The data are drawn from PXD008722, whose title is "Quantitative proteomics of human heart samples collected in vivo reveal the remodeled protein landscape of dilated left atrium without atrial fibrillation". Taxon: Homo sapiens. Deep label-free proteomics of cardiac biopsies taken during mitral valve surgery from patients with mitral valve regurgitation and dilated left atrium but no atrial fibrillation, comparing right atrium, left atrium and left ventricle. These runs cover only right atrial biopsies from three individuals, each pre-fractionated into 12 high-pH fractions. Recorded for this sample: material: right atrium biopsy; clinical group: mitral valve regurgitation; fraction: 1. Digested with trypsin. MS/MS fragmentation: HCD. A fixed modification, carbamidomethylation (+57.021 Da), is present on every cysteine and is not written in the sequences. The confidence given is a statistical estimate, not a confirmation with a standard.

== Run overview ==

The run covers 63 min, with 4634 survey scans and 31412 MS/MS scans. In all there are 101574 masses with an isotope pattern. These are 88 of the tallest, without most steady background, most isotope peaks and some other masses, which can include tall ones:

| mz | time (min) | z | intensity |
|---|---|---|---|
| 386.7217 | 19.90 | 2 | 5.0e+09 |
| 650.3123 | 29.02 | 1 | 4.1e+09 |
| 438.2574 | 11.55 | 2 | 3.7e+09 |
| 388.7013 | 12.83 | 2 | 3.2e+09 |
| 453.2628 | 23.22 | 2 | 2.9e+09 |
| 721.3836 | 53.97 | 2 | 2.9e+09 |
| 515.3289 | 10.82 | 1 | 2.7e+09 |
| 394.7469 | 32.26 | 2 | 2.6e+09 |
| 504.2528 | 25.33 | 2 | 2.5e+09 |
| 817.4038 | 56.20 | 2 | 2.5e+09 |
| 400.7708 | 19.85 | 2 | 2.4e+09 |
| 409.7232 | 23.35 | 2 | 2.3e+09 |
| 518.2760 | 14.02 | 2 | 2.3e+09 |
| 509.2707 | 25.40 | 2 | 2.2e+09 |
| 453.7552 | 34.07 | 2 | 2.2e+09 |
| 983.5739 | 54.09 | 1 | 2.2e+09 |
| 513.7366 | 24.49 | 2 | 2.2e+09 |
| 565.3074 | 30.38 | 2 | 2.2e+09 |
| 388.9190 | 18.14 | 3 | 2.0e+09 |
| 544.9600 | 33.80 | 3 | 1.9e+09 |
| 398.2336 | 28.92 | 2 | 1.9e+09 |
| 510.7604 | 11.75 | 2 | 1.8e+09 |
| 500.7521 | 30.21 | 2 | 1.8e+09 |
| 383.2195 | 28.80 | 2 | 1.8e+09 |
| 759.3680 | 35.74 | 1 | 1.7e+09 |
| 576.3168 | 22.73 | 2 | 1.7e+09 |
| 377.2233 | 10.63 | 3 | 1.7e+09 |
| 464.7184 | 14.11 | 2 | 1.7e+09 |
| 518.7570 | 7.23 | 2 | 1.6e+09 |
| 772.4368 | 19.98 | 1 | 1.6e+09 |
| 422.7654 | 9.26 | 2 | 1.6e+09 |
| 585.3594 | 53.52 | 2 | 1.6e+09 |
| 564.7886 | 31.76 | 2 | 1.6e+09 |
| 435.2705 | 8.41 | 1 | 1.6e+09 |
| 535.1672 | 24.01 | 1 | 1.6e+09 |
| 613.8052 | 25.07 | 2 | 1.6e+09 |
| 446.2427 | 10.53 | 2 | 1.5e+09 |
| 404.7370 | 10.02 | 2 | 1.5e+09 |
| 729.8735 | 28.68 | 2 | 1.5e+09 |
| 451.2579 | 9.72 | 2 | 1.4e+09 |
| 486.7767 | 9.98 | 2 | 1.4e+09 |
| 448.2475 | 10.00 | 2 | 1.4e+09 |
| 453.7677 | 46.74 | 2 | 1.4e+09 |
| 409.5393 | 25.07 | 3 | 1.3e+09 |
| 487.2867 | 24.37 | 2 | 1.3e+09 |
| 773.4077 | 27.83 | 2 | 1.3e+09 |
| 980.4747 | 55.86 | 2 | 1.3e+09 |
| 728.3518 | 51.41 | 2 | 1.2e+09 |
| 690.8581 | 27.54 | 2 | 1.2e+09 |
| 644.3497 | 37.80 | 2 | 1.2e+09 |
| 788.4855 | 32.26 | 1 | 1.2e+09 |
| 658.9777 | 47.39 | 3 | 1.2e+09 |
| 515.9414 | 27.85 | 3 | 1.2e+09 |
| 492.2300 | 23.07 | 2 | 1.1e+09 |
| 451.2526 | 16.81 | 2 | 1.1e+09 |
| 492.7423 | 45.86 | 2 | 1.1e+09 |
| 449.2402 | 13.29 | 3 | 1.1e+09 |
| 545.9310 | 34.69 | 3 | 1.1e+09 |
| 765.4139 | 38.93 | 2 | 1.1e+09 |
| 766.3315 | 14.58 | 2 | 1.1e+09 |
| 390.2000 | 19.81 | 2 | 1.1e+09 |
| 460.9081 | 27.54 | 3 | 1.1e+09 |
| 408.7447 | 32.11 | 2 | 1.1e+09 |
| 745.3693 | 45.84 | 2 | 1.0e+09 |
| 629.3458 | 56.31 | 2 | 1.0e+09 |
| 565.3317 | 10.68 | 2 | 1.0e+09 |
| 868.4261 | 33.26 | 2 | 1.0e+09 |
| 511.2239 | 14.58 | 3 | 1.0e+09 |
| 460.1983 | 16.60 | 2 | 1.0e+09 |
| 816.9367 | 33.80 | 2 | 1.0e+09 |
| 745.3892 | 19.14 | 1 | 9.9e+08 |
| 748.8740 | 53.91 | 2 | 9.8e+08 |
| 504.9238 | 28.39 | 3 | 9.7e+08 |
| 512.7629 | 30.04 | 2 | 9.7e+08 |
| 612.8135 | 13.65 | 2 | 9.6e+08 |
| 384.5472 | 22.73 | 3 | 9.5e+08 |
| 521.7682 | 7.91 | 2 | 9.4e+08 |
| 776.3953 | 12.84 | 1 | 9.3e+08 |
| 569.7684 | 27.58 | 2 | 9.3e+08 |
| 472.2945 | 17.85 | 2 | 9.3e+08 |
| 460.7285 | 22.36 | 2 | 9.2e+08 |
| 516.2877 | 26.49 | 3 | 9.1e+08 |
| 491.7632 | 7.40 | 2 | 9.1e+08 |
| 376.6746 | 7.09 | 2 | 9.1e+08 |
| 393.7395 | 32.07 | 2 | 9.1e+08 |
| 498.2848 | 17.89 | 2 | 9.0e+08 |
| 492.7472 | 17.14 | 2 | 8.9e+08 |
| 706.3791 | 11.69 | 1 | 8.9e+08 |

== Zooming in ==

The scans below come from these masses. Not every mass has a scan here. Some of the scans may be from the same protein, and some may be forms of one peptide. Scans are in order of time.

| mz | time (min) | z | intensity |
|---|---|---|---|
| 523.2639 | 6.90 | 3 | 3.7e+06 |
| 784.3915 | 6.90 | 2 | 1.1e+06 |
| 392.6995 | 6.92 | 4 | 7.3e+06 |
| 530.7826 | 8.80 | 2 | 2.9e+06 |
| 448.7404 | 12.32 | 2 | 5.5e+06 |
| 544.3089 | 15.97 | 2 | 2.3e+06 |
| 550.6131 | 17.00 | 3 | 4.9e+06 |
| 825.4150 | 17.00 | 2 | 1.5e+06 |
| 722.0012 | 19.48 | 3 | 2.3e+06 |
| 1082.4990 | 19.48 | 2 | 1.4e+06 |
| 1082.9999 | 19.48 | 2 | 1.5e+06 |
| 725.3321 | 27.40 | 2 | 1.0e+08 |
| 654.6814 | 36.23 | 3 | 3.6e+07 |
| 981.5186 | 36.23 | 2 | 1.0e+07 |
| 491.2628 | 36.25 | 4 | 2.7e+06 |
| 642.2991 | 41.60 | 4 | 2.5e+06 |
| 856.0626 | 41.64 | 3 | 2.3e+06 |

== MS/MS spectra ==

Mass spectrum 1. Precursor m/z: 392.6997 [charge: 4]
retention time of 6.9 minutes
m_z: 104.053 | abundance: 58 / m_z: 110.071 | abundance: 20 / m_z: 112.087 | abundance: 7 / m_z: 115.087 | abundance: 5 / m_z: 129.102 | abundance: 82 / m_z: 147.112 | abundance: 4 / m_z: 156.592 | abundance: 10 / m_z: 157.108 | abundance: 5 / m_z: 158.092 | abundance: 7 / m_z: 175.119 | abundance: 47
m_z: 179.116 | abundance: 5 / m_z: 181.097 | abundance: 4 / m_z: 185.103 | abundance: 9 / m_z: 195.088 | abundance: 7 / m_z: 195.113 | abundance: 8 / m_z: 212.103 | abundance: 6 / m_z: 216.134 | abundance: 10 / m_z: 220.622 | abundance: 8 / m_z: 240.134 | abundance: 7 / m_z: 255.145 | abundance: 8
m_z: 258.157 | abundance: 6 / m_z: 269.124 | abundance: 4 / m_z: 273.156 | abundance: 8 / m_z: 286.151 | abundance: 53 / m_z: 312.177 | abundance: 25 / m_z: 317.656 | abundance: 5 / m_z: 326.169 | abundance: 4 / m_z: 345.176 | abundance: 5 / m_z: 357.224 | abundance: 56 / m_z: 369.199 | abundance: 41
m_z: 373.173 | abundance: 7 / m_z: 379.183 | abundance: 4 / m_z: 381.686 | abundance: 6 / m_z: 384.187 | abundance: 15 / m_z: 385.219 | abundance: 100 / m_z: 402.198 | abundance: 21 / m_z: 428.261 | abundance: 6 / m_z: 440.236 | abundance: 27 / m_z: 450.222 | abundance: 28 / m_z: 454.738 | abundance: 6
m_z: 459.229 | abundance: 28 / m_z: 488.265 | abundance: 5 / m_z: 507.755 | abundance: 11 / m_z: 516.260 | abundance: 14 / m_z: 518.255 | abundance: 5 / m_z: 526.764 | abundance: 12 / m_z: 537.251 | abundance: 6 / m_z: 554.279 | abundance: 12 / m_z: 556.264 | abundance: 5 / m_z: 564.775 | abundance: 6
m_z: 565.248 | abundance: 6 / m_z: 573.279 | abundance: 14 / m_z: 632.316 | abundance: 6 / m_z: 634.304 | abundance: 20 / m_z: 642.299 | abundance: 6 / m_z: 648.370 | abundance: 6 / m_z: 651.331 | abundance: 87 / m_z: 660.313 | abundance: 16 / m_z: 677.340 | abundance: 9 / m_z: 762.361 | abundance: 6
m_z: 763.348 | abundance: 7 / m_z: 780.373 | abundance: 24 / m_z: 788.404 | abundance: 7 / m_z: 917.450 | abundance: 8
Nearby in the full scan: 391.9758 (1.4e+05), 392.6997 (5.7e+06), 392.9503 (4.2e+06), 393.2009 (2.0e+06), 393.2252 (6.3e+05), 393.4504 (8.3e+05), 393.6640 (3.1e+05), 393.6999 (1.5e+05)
Fragment annotation:
104.05 M immonium
110.07 H immonium
112.09 R-NH3 immonium
156.59 y2++
157.11 y1-H2O
158.09 y1-NH3
175.12 y1
185.10 y3++
195.09 internal GH
212.10 internal PN
216.13 internal SK
220.62 y4++
255.15 internal GSK-H2O
258.16 a2
269.12 b2-NH3
273.16 internal GSK
286.15 b2
312.18 y2
317.66 y6-NH3++
326.17 y6++
345.18 internal SKE
357.22 a3
369.20 y3
381.69 y7-H2O++
385.22 b3
402.20 internal GSKE
440.24 y4
450.22 b8-H2O++
454.74 y8++
459.23 b8++
488.27 a4
507.76 b9++
516.26 b4
518.26 y10-NH3++
526.76 y10++
537.25 y5-NH3
554.28 y5
564.78 b10++
573.28 b5
632.32 a6
634.30 y6-NH3
642.30 b6-H2O
651.33 y6
660.31 b6
762.36 y7-H2O
763.35 y7-NH3
780.37 y7
788.40 b7
917.45 b8
Interpretation: REVMGSKEPNAGHR (confidence 99%)
Protein: NAD-dependent protein deacylase sirtuin-5, mitochondrial (SIRT5, Q9NXA8)

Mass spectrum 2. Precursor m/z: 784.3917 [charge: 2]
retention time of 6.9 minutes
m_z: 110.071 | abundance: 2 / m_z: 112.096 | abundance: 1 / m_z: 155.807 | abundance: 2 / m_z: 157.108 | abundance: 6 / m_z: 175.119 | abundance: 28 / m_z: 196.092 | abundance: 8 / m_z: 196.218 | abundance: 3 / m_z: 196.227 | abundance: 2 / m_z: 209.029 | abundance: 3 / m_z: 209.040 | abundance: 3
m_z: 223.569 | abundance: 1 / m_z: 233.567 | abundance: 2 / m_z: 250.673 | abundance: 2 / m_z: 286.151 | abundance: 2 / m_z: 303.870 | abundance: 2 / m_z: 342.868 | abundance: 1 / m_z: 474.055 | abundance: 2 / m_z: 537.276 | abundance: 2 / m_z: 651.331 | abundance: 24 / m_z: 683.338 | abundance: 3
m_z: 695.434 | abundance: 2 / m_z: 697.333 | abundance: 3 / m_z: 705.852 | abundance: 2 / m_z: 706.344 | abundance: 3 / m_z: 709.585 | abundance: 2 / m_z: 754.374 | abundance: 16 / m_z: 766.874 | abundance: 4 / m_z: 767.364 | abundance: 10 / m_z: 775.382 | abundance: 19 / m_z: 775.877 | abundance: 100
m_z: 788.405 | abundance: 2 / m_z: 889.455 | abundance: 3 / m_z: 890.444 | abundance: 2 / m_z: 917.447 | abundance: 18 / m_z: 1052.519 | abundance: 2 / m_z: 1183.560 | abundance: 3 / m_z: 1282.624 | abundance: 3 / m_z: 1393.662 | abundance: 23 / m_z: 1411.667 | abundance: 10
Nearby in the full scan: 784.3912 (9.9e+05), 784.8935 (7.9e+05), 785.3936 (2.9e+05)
The same neutral mass as scan 1, at another charge and at about the same time. Recurring here: scan 1's b2, b7, b8, y1 and y6.
Fragment annotation:
110.07 H immonium
157.11 y1-H2O
175.12 y1
286.15 b2
651.33 y6
697.33 b13++
706.34 y13++
775.38 precursor-H2O++
775.88 precursor-NH3++
788.41 b7
889.46 a8
917.45 b8
1052.52 y10
1183.56 y11
1282.62 y12
1393.66 b13
1411.67 y13
Interpretation: REVMGSKEPNAGHR (confidence 99%)
Protein: NAD-dependent protein deacylase sirtuin-5, mitochondrial (SIRT5, Q9NXA8)

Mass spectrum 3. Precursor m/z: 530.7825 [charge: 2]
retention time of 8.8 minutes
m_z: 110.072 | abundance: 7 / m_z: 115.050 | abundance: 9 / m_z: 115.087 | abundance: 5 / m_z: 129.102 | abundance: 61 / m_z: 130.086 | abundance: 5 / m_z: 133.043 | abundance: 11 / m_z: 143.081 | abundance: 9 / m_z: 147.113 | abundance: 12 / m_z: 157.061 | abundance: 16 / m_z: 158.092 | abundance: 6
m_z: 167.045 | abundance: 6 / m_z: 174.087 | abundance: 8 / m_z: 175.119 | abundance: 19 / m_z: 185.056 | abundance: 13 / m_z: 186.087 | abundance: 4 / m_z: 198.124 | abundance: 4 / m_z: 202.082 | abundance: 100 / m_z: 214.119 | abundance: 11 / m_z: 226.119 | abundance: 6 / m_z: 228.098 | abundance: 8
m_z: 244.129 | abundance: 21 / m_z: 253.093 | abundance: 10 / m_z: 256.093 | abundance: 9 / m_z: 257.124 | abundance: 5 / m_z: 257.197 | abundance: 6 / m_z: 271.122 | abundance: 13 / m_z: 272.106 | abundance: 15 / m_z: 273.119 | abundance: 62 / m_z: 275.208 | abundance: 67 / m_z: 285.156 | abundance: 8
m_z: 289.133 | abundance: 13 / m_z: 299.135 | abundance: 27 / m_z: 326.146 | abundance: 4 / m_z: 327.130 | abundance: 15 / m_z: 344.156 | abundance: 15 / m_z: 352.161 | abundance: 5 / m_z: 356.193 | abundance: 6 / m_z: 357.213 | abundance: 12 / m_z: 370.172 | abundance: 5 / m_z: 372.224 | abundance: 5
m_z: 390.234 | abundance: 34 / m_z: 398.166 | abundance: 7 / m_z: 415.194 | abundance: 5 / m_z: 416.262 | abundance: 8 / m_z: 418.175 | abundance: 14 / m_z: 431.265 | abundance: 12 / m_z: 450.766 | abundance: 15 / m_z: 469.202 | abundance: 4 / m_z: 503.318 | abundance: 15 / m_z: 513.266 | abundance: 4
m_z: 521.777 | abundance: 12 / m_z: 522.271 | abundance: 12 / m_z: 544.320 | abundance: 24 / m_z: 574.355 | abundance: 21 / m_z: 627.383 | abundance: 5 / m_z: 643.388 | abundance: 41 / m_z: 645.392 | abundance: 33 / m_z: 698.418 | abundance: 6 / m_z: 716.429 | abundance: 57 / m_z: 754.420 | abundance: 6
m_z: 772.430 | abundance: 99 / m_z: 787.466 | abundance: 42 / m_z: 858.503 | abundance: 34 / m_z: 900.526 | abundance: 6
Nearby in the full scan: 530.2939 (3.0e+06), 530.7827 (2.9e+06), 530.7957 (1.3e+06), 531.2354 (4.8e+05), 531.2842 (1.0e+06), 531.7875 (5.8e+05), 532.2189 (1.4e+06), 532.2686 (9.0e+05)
Fragment annotation:
133.04 a1
158.09 y1-NH3
175.12 y1
271.12 b2-H2O
272.11 b2-NH3
289.13 b2
356.19 internal VQQ
357.21 internal KEV
416.26 y3
418.18 b3
450.77 y7++
521.78 precursor-H2O++
522.27 precursor-NH3++
544.32 y4
643.39 y5
754.42 y6-H2O
772.43 y6
900.53 y7
Interpretation: CKEVQQIR (confidence 99%)
Protein: Microtubule-associated protein 1 light chain 3 alpha (MAP1LC3A, Q9H492)
Another precursor seems to contribute: SNAAAAALDKK/2 at m/z 530.29, with y1 147.11, b2 202.08, b3 273.12, y2 275.21, b4 344.16, y3 390.23, b5 415.19, y4 503.32, y5 574.36, y6 645.39, y7 716.43, y8 787.47, y9 858.50

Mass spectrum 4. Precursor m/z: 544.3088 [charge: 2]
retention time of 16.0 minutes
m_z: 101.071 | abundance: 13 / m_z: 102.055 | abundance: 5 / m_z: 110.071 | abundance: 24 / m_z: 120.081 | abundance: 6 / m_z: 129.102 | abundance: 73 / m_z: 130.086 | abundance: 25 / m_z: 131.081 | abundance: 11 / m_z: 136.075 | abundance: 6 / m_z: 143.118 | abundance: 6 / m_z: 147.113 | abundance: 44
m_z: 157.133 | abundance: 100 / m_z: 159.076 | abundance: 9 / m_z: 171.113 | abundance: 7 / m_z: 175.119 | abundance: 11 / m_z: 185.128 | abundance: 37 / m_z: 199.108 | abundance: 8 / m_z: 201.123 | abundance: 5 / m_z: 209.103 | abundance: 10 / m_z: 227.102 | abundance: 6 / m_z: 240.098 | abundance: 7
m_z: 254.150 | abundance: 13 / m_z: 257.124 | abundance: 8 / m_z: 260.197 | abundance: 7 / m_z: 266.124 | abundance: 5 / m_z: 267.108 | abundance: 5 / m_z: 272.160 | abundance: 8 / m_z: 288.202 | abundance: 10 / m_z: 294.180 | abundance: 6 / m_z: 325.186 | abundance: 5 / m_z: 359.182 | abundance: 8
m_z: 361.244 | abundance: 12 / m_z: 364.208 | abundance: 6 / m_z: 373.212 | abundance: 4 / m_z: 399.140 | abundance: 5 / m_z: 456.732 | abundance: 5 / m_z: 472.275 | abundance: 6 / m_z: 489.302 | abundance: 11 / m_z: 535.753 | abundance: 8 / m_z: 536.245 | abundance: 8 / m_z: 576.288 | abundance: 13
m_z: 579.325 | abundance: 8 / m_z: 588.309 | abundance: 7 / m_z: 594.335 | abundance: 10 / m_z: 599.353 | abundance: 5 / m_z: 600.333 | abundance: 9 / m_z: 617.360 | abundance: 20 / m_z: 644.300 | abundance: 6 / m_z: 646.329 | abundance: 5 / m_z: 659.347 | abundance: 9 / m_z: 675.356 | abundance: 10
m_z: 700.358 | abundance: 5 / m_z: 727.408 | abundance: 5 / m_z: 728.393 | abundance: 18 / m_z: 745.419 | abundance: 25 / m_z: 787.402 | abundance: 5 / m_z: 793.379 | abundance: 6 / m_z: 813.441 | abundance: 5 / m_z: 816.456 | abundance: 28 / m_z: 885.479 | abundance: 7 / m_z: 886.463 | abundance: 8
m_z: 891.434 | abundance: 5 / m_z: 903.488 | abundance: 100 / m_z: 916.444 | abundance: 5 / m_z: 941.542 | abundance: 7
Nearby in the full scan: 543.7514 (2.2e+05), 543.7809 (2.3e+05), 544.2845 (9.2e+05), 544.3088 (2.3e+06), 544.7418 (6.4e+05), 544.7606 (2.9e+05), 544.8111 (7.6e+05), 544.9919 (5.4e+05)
Fragment annotation:
101.07 Q immonium
129.10 y1-H2O
130.09 y1-NH3
131.08 internal SA-CO
147.11 y1
157.13 a2
159.08 internal SA
185.13 b2
201.12 internal LS
254.15 b3-H2O
257.12 internal QQ
260.20 y2
272.16 b3
325.19 b4-H2O
361.24 y3
364.21 y6-H2O++
373.21 y6++
472.28 y4-NH3
489.30 y4
599.35 y5-H2O
600.33 y5-NH3
617.36 y5
727.41 y6-H2O
728.39 y6-NH3
745.42 y6
816.46 y7
885.48 y8-H2O
886.46 y8-NH3
903.49 y8
Interpretation: ALSAQQQTLK (confidence 99%)
Protein: Spermatogenesis-associated protein 20 (SPATA20, Q8TB22)

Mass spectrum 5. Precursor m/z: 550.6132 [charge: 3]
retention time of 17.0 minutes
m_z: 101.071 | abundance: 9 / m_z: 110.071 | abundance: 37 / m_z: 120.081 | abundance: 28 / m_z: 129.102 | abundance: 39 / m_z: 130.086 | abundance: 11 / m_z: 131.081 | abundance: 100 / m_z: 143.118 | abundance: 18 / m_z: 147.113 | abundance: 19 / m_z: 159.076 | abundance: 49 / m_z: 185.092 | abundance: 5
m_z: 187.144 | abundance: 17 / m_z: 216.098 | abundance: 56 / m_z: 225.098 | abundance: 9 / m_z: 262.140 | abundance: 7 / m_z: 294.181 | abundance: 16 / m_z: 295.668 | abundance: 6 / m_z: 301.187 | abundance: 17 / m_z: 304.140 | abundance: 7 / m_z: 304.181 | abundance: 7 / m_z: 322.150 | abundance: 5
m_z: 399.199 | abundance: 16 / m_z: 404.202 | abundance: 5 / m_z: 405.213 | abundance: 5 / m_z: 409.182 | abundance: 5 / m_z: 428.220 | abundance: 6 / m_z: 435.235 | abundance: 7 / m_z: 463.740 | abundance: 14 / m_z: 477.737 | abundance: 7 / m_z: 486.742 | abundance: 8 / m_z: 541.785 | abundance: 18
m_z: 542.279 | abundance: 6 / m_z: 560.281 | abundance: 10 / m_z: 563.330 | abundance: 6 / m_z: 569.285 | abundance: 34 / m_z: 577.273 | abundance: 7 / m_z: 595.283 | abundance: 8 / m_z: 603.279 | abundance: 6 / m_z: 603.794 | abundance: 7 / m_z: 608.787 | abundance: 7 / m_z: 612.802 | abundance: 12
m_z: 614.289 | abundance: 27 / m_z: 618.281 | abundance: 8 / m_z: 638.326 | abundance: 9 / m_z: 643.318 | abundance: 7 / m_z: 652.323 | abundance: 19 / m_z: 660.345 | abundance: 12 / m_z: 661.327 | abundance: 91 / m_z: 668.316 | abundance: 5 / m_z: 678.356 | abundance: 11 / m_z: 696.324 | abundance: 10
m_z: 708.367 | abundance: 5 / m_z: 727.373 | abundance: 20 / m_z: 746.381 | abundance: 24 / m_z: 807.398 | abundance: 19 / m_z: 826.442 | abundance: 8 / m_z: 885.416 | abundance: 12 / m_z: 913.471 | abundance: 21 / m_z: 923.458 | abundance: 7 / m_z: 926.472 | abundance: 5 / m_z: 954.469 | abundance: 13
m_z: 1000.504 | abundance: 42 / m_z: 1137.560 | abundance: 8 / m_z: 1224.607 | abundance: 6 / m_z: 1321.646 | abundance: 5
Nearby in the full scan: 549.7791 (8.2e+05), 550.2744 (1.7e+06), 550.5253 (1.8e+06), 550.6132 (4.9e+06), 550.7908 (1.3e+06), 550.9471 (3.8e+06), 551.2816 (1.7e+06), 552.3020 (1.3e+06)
Fragment annotation:
101.07 Q immonium
110.07 H immonium
129.10 y1-H2O
130.09 y1-NH3
131.08 a2
147.11 y1
159.08 b2
185.09 internal PS
216.10 b3
225.10 internal SH
262.14 y2
304.14 internal PSH-H2O
322.15 internal PSH
399.20 y3
405.21 y7-NH3++
409.18 internal PSHS
435.24 internal LPSH
560.28 y10-H2O++
569.29 y10++
595.28 internal PSHSSV
603.79 y11-H2O++
612.80 y11++
614.29 y5
652.32 y12-H2O++
661.33 y12++
727.37 y6
746.38 y14++
826.44 y7
913.47 y8
923.46 b10
1000.50 y9
1137.56 y10
1224.61 y11
1321.65 y12
Interpretation: SAGLPSHSSVISQHS(fo)K (confidence 90%)
Protein: Alpha-ketoglutarate dehydrogenase component 4 (KGD4, P82909)

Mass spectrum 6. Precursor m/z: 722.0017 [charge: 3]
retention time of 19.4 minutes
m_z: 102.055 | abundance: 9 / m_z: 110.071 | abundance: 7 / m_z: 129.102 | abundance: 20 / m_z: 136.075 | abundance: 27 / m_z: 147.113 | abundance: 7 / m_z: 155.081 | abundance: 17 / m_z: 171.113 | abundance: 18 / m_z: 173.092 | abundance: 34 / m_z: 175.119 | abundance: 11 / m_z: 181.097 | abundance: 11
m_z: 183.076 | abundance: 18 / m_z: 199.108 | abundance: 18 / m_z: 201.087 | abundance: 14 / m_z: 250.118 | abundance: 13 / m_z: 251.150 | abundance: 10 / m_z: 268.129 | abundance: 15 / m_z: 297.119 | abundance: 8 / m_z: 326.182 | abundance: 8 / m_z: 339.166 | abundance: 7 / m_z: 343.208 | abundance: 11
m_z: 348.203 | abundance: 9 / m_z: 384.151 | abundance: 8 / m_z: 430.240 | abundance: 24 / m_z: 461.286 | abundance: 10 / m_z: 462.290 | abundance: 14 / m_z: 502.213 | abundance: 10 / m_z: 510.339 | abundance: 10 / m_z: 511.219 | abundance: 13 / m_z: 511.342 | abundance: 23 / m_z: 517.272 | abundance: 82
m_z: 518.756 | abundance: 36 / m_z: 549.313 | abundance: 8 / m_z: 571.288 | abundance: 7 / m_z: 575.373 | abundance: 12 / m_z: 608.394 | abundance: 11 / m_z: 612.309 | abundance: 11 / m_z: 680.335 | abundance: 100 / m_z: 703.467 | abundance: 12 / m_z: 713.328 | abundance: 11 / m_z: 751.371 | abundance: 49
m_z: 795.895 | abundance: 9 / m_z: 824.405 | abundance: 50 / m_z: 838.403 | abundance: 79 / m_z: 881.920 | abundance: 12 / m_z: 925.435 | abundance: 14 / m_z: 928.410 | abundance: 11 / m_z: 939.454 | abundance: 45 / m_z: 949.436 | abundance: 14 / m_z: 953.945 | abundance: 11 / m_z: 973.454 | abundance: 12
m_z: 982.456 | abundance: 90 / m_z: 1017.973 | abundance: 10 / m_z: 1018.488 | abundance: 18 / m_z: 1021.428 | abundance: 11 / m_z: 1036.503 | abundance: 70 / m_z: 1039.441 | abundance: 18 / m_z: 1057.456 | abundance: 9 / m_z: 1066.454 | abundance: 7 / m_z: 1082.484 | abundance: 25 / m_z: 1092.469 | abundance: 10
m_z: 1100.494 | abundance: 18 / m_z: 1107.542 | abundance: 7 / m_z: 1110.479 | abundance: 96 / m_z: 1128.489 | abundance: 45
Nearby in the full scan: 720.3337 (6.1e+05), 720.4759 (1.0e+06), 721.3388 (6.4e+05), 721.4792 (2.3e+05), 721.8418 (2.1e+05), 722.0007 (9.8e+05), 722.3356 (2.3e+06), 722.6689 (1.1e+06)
Fragment annotation:
102.06 a1
136.08 Y immonium
155.08 internal GP
171.11 internal PT-CO
173.09 a2
175.12 y1
181.10 internal PT-H2O
183.08 b2-H2O
199.11 internal PT
201.09 b2
297.12 b4-H2O
326.18 y3-NH3
343.21 y3
384.15 b5-H2O
430.24 y4
517.27 y5
518.76 y10++
680.34 y6
751.37 y7
795.90 y15++
824.41 y16++
838.40 y8
881.92 y17++
925.44 y18++
939.45 y9
953.95 y19++
973.45 y20-H2O++
982.46 y20++
1017.97 y21++
1018.49 y10-H2O
1036.50 y10
1039.44 b11-H2O
1057.46 b11
1100.49 a12
1107.54 y11
1110.48 b12-H2O
1128.49 b12
Interpretation: EAGGSDGPRETAPTSAYSSPAR (confidence 99%)
Protein: Heat shock 70 kDa protein 12A (HSPA12A, O43301)

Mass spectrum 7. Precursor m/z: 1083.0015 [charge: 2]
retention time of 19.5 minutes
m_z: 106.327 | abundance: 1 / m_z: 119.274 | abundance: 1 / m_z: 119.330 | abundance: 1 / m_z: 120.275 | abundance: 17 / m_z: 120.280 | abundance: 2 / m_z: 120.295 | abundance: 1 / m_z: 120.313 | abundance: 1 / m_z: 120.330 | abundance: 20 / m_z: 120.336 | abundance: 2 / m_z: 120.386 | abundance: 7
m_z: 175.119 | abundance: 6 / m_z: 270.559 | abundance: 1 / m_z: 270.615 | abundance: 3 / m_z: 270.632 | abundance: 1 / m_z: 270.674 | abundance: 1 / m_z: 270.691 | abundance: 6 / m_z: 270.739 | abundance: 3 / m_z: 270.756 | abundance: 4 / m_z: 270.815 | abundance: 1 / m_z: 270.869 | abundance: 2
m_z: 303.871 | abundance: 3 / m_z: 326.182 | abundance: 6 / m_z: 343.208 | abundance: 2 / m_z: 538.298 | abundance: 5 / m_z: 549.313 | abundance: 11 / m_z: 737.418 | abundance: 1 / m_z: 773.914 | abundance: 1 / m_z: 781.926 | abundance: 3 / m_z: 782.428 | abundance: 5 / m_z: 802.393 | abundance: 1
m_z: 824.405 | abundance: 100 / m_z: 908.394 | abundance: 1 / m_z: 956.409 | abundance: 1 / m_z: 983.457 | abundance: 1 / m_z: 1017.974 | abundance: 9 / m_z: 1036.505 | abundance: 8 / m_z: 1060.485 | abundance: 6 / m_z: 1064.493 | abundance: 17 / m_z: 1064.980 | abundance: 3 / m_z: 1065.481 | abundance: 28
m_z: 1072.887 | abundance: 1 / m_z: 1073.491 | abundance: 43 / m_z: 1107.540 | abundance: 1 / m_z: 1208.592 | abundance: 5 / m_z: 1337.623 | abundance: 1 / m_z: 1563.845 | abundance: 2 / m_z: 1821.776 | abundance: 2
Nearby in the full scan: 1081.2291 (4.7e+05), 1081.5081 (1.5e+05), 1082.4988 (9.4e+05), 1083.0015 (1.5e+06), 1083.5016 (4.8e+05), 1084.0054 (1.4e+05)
Fragment annotation:
175.12 y1
326.18 y3-NH3
343.21 y3
824.41 y16++
956.41 b10
1017.97 y21++
1036.51 y10
1073.49 precursor-H2O++
1107.54 y11
1208.59 y12
1337.62 y13
1821.78 b19
Interpretation: EAGGSDGPRETAPTSAYSSPAR with an M+1 precursor (confidence 90%)
Protein: Heat shock 70 kDa protein 12A (HSPA12A, O43301)

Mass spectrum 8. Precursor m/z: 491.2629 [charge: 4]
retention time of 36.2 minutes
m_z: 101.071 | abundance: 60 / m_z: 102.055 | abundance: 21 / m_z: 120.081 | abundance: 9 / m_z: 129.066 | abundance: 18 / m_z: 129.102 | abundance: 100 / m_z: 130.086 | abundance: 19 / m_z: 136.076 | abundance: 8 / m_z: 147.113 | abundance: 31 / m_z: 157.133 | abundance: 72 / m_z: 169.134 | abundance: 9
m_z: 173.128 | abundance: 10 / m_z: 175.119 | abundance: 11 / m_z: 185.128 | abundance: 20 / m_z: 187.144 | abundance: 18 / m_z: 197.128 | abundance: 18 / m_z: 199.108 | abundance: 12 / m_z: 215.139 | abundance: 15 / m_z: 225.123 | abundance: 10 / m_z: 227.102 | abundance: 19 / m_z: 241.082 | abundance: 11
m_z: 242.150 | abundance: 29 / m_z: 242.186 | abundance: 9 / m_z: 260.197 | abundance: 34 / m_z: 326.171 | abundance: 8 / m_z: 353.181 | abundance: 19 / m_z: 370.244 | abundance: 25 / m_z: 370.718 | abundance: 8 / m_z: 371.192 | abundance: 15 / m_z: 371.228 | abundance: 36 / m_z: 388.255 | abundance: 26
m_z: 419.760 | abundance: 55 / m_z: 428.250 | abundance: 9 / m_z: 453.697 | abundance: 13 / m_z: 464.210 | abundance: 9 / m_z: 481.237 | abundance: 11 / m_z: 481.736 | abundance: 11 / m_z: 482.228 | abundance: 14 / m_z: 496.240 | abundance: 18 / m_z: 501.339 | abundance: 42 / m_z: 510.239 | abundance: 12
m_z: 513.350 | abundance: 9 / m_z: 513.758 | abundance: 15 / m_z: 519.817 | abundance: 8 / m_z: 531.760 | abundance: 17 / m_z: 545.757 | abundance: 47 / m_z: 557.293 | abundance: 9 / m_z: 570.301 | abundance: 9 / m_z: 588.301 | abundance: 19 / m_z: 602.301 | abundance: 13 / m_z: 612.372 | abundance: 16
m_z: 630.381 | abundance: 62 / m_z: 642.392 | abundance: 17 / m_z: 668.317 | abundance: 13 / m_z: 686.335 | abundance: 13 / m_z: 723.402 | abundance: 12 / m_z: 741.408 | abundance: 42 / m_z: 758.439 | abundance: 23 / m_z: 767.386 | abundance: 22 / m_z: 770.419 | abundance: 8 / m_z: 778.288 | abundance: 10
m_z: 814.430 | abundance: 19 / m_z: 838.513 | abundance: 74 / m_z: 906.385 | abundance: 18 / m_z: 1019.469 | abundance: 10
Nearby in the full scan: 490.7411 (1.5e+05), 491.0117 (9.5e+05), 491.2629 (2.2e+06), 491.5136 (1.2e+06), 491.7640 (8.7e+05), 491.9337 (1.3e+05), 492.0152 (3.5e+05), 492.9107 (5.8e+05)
Fragment annotation:
101.07 a2
102.06 E immonium
129.07 b2
175.12 y1
326.17 internal PVE
371.23 internal EKL
419.76 y7++
513.35 y4
519.82 y9++
642.39 y5
838.51 y7
906.39 b10-H2O
Interpretation: GAPEPGTQDASIPVEKLPR (confidence 90%)
Protein: NAD-dependent protein deacylase sirtuin-5, mitochondrial (SIRT5, Q9NXA8)
Another precursor seems to contribute: ALKDEEKM(ox)ELQEIQLK/4 at m/z 491.01, with y1 147.11, b2 185.13, y2 260.20, y3 388.26, b4 428.25, y4 501.34, b5 557.29, y5 630.38, b6 686.34, y6 758.44, b7 814.43

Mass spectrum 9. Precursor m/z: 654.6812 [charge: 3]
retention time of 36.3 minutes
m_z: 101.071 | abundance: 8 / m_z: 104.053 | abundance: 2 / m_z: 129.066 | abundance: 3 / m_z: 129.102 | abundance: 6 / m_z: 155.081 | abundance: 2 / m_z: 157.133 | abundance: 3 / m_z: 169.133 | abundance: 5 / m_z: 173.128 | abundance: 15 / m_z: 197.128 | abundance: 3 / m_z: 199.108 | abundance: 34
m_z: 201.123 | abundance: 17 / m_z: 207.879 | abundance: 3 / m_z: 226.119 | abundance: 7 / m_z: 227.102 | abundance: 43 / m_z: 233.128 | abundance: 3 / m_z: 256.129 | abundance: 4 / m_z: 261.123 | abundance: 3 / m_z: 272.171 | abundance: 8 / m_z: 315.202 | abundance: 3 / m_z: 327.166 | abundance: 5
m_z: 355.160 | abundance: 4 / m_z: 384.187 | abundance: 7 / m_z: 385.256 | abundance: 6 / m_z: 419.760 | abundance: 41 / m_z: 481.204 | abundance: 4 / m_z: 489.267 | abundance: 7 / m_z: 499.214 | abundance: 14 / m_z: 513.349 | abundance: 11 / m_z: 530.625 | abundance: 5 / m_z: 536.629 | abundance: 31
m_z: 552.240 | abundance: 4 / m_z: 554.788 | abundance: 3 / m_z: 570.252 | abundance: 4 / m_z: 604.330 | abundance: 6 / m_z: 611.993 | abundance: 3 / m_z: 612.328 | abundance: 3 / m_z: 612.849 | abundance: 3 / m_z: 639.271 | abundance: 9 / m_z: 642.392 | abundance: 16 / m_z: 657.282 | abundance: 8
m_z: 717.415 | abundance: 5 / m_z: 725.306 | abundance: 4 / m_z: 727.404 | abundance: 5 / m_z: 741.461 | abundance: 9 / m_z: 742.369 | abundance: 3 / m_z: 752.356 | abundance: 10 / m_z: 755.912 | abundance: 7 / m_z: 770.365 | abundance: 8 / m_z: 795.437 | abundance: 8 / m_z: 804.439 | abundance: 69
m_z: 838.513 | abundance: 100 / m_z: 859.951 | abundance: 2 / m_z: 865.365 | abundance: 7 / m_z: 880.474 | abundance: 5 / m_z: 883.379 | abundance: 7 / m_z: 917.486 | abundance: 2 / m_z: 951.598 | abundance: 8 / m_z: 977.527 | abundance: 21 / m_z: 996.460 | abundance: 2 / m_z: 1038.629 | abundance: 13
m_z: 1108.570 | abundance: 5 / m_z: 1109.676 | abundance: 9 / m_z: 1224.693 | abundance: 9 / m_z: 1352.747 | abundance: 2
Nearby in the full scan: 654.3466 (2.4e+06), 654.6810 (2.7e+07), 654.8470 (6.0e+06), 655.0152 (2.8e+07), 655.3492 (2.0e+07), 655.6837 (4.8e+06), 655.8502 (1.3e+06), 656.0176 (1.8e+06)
The same neutral mass as scan 8, at another charge and at about the same time. Recurring here: that scan's b2, y4, y5, y7 and y7++.
Fragment annotation:
101.07 a2
129.07 b2
155.08 internal PG
169.13 internal PV-CO
173.13 internal SI-CO
197.13 internal PV
199.11 internal PE-CO
201.12 internal SI
226.12 b3
227.10 internal PE
256.13 internal PGT
272.17 y2
327.17 a4
355.16 b4
384.19 internal PGTQ
385.26 y3
419.76 y7++
499.21 internal PGTQD
513.35 y4
570.25 internal PGTQDA
611.99 y17+++
612.33 y17+++ isotope
612.85 y11++
642.39 y5
727.40 y13++
741.46 y6
755.91 y14++
795.44 y15-H2O++
804.44 y15++
838.51 y7
859.95 y16-H2O++
917.49 y17++
951.60 y8
1038.63 y9
1224.69 y11
1352.75 y12
Interpretation: GAPEPGTQDASIPVEKLPR (confidence 99%)
Protein: NAD-dependent protein deacylase sirtuin-5, mitochondrial (SIRT5, Q9NXA8)

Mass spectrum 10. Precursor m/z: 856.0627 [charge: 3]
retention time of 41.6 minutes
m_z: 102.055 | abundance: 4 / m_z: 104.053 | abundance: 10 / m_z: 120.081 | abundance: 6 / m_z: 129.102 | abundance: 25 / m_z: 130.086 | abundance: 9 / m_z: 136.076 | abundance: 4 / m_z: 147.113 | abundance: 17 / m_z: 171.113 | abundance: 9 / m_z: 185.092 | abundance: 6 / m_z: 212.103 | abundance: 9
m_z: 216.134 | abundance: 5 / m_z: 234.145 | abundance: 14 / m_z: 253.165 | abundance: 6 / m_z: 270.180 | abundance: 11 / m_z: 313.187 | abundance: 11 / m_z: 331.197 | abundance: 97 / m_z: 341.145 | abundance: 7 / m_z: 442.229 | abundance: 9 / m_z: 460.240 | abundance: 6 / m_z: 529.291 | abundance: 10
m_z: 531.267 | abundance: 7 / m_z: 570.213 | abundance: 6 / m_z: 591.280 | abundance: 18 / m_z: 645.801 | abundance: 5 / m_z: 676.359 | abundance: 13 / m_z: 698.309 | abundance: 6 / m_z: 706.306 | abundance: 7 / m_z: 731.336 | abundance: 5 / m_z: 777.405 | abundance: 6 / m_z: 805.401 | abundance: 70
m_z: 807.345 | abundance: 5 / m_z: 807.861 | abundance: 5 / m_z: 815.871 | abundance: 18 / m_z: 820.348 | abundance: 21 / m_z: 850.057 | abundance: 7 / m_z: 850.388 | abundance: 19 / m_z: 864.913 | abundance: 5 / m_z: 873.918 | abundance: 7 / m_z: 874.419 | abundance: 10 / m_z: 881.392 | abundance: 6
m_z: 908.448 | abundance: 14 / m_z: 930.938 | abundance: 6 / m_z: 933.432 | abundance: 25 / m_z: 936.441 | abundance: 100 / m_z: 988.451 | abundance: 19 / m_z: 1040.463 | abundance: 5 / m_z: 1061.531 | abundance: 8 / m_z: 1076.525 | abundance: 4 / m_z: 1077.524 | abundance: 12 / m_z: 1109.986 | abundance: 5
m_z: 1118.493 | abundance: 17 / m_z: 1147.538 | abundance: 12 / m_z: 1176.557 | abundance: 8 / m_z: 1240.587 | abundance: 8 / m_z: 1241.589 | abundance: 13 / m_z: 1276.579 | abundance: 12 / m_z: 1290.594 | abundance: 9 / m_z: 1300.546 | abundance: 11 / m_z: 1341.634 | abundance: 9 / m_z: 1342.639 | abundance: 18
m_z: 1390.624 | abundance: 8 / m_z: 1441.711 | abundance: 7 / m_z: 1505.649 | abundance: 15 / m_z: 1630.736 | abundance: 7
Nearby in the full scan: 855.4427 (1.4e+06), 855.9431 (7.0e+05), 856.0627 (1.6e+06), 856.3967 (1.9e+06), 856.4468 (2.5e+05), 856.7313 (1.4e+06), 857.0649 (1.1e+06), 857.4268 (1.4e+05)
Fragment annotation:
102.06 E immonium
104.05 M immonium
120.08 F immonium
129.10 y1-H2O
130.09 y1-NH3
147.11 y1
185.09 internal PS
212.10 internal PN
216.13 y2-H2O
234.15 y2
253.17 b2-NH3
313.19 y3-H2O
331.20 y3
341.15 internal PNE
442.23 y4-H2O
460.24 y4
529.29 b4
531.27 y9++
570.21 internal PNEND
591.28 y5
645.80 y11++
676.36 b5
698.31 internal PNENDK
706.31 y6
777.41 a6
805.40 b6
815.87 y14++
820.35 y7
850.06 precursor-H2O+++
850.39 precursor-NH3+++
864.91 b14-H2O++
873.92 b14++
874.42 b14++ isotope
881.39 y15++
908.45 a7
930.94 b15++
933.43 y8
936.44 b7
988.45 b16++
1061.53 y9
1109.99 b18-NH3++
1118.49 b18++
1147.54 b9
1176.56 y10
1276.58 b10
1290.59 y11
1390.62 b11
1505.65 b12
1630.74 y14
Interpretation: LRCVFEMPNENDKLNDMEPSK (confidence 99%)
Protein: Vesicle-associated membrane protein-associated protein A (VAPA, Q9P0L0)

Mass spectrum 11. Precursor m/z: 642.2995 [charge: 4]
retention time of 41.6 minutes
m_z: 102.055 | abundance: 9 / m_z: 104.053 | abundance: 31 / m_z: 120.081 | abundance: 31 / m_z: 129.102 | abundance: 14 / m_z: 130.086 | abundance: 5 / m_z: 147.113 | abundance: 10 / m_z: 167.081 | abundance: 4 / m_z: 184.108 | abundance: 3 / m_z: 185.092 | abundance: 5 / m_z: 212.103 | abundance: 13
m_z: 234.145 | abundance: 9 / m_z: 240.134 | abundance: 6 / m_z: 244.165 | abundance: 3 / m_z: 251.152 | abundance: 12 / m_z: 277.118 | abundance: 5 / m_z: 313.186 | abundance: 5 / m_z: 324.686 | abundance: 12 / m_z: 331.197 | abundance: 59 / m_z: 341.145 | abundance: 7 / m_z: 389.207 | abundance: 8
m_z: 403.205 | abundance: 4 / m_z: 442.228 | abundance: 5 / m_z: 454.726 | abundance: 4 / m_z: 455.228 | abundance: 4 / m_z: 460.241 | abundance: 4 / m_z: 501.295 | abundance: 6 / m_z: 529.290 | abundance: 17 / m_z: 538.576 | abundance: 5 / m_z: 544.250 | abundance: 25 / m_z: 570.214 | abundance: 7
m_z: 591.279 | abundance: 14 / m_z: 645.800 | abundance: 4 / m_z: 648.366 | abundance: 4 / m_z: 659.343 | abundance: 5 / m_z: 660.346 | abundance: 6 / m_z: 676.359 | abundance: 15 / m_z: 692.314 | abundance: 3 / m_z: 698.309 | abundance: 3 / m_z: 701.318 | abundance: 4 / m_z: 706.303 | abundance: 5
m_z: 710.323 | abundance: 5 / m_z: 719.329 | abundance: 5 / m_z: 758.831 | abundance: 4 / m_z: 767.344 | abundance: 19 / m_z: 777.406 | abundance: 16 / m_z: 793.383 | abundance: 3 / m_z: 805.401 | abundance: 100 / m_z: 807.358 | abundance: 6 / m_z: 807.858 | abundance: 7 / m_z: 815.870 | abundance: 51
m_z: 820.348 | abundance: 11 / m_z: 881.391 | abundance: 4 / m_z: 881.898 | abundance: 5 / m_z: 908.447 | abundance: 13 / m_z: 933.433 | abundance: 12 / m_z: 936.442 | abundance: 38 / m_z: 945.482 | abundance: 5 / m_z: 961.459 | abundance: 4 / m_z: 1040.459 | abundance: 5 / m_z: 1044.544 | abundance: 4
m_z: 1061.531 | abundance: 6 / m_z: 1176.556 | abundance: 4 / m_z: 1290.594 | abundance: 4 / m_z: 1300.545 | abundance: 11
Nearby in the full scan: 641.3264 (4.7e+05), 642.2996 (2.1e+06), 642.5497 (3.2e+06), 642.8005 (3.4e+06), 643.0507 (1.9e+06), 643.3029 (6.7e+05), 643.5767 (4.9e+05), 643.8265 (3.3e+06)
Same neutral mass as scan 10, at another charge and at about the same time. The peaks in common include that scan's y7, y8, y9, y10, y11, y11++, y14++ and y15++.
Fragment annotation:
102.06 E immonium
104.05 M immonium
120.08 F immonium
129.10 y1-H2O
130.09 y1-NH3
147.11 y1
167.08 internal PS-H2O
184.11 internal PN-CO
185.09 internal PS
212.10 internal PN
234.15 y2
277.12 internal FE
313.19 y3-H2O
331.20 y3
341.15 internal PNE
403.21 b6++
442.23 y4-H2O
460.24 y4
501.30 a4
529.29 b4
544.25 y14+++
570.21 internal PNEND
591.28 y5
645.80 y11++
648.37 a5
676.36 b5
698.31 internal PNENDK
701.32 y12-H2O++
706.30 y6
710.32 y12++
758.83 y13-NH3++
767.34 y13++
777.41 a6
805.40 b6
807.36 b20+++
815.87 y14++
820.35 y7
881.39 y15++
881.90 y15++ isotope
908.45 a7
933.43 y8
936.44 b7
1061.53 y9
1176.56 y10
1290.59 y11
Interpretation: LRCVFEMPNENDKLNDMEPSK (confidence 99%)
Protein: Vesicle-associated membrane protein-associated protein A (VAPA, Q9P0L0)

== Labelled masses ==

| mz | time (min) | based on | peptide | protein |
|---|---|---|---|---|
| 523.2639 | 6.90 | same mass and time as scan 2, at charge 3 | REVMGSKEPNAGHR | SIRT5 |
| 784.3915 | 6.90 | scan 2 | REVMGSKEPNAGHR | SIRT5 |
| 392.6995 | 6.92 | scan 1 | REVMGSKEPNAGHR | SIRT5 |
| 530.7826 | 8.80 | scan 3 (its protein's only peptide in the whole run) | CKEVQQIR | MAP1LC3A (rests on one peptide) |
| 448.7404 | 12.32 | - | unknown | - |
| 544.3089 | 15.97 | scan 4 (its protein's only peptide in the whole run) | ALSAQQQTLK | SPATA20 (rests on one peptide) |
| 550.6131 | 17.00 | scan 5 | SAGLPSHSSVISQHS(fo)K | KGD4 |
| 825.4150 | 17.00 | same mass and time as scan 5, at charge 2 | SAGLPSHSSVISQHS(fo)K | KGD4 |
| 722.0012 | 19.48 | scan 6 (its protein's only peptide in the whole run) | EAGGSDGPRETAPTSAYSSPAR | HSPA12A (rests on one peptide) |
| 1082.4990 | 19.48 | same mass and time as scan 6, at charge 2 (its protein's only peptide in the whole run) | EAGGSDGPRETAPTSAYSSPAR | HSPA12A (rests on one peptide) |
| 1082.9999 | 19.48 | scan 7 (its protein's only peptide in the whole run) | EAGGSDGPRETAPTSAYSSPAR with an M+1 precursor | HSPA12A (rests on one peptide) |
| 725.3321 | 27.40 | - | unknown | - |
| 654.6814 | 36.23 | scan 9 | GAPEPGTQDASIPVEKLPR | SIRT5 |
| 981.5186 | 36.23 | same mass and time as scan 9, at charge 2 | GAPEPGTQDASIPVEKLPR | SIRT5 |
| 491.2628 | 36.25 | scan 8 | GAPEPGTQDASIPVEKLPR | SIRT5 |
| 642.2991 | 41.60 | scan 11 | LRCVFEMPNENDKLNDMEPSK | VAPA |
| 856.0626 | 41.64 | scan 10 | LRCVFEMPNENDKLNDMEPSK | VAPA |

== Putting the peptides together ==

- Scans 1, 2, 8 and 9: 2 peptides of NAD-dependent protein deacylase sirtuin-5, mitochondrial (SIRT5, Q9NXA8). These scans cover residues 106-119 and 188-206 of its 310 residues.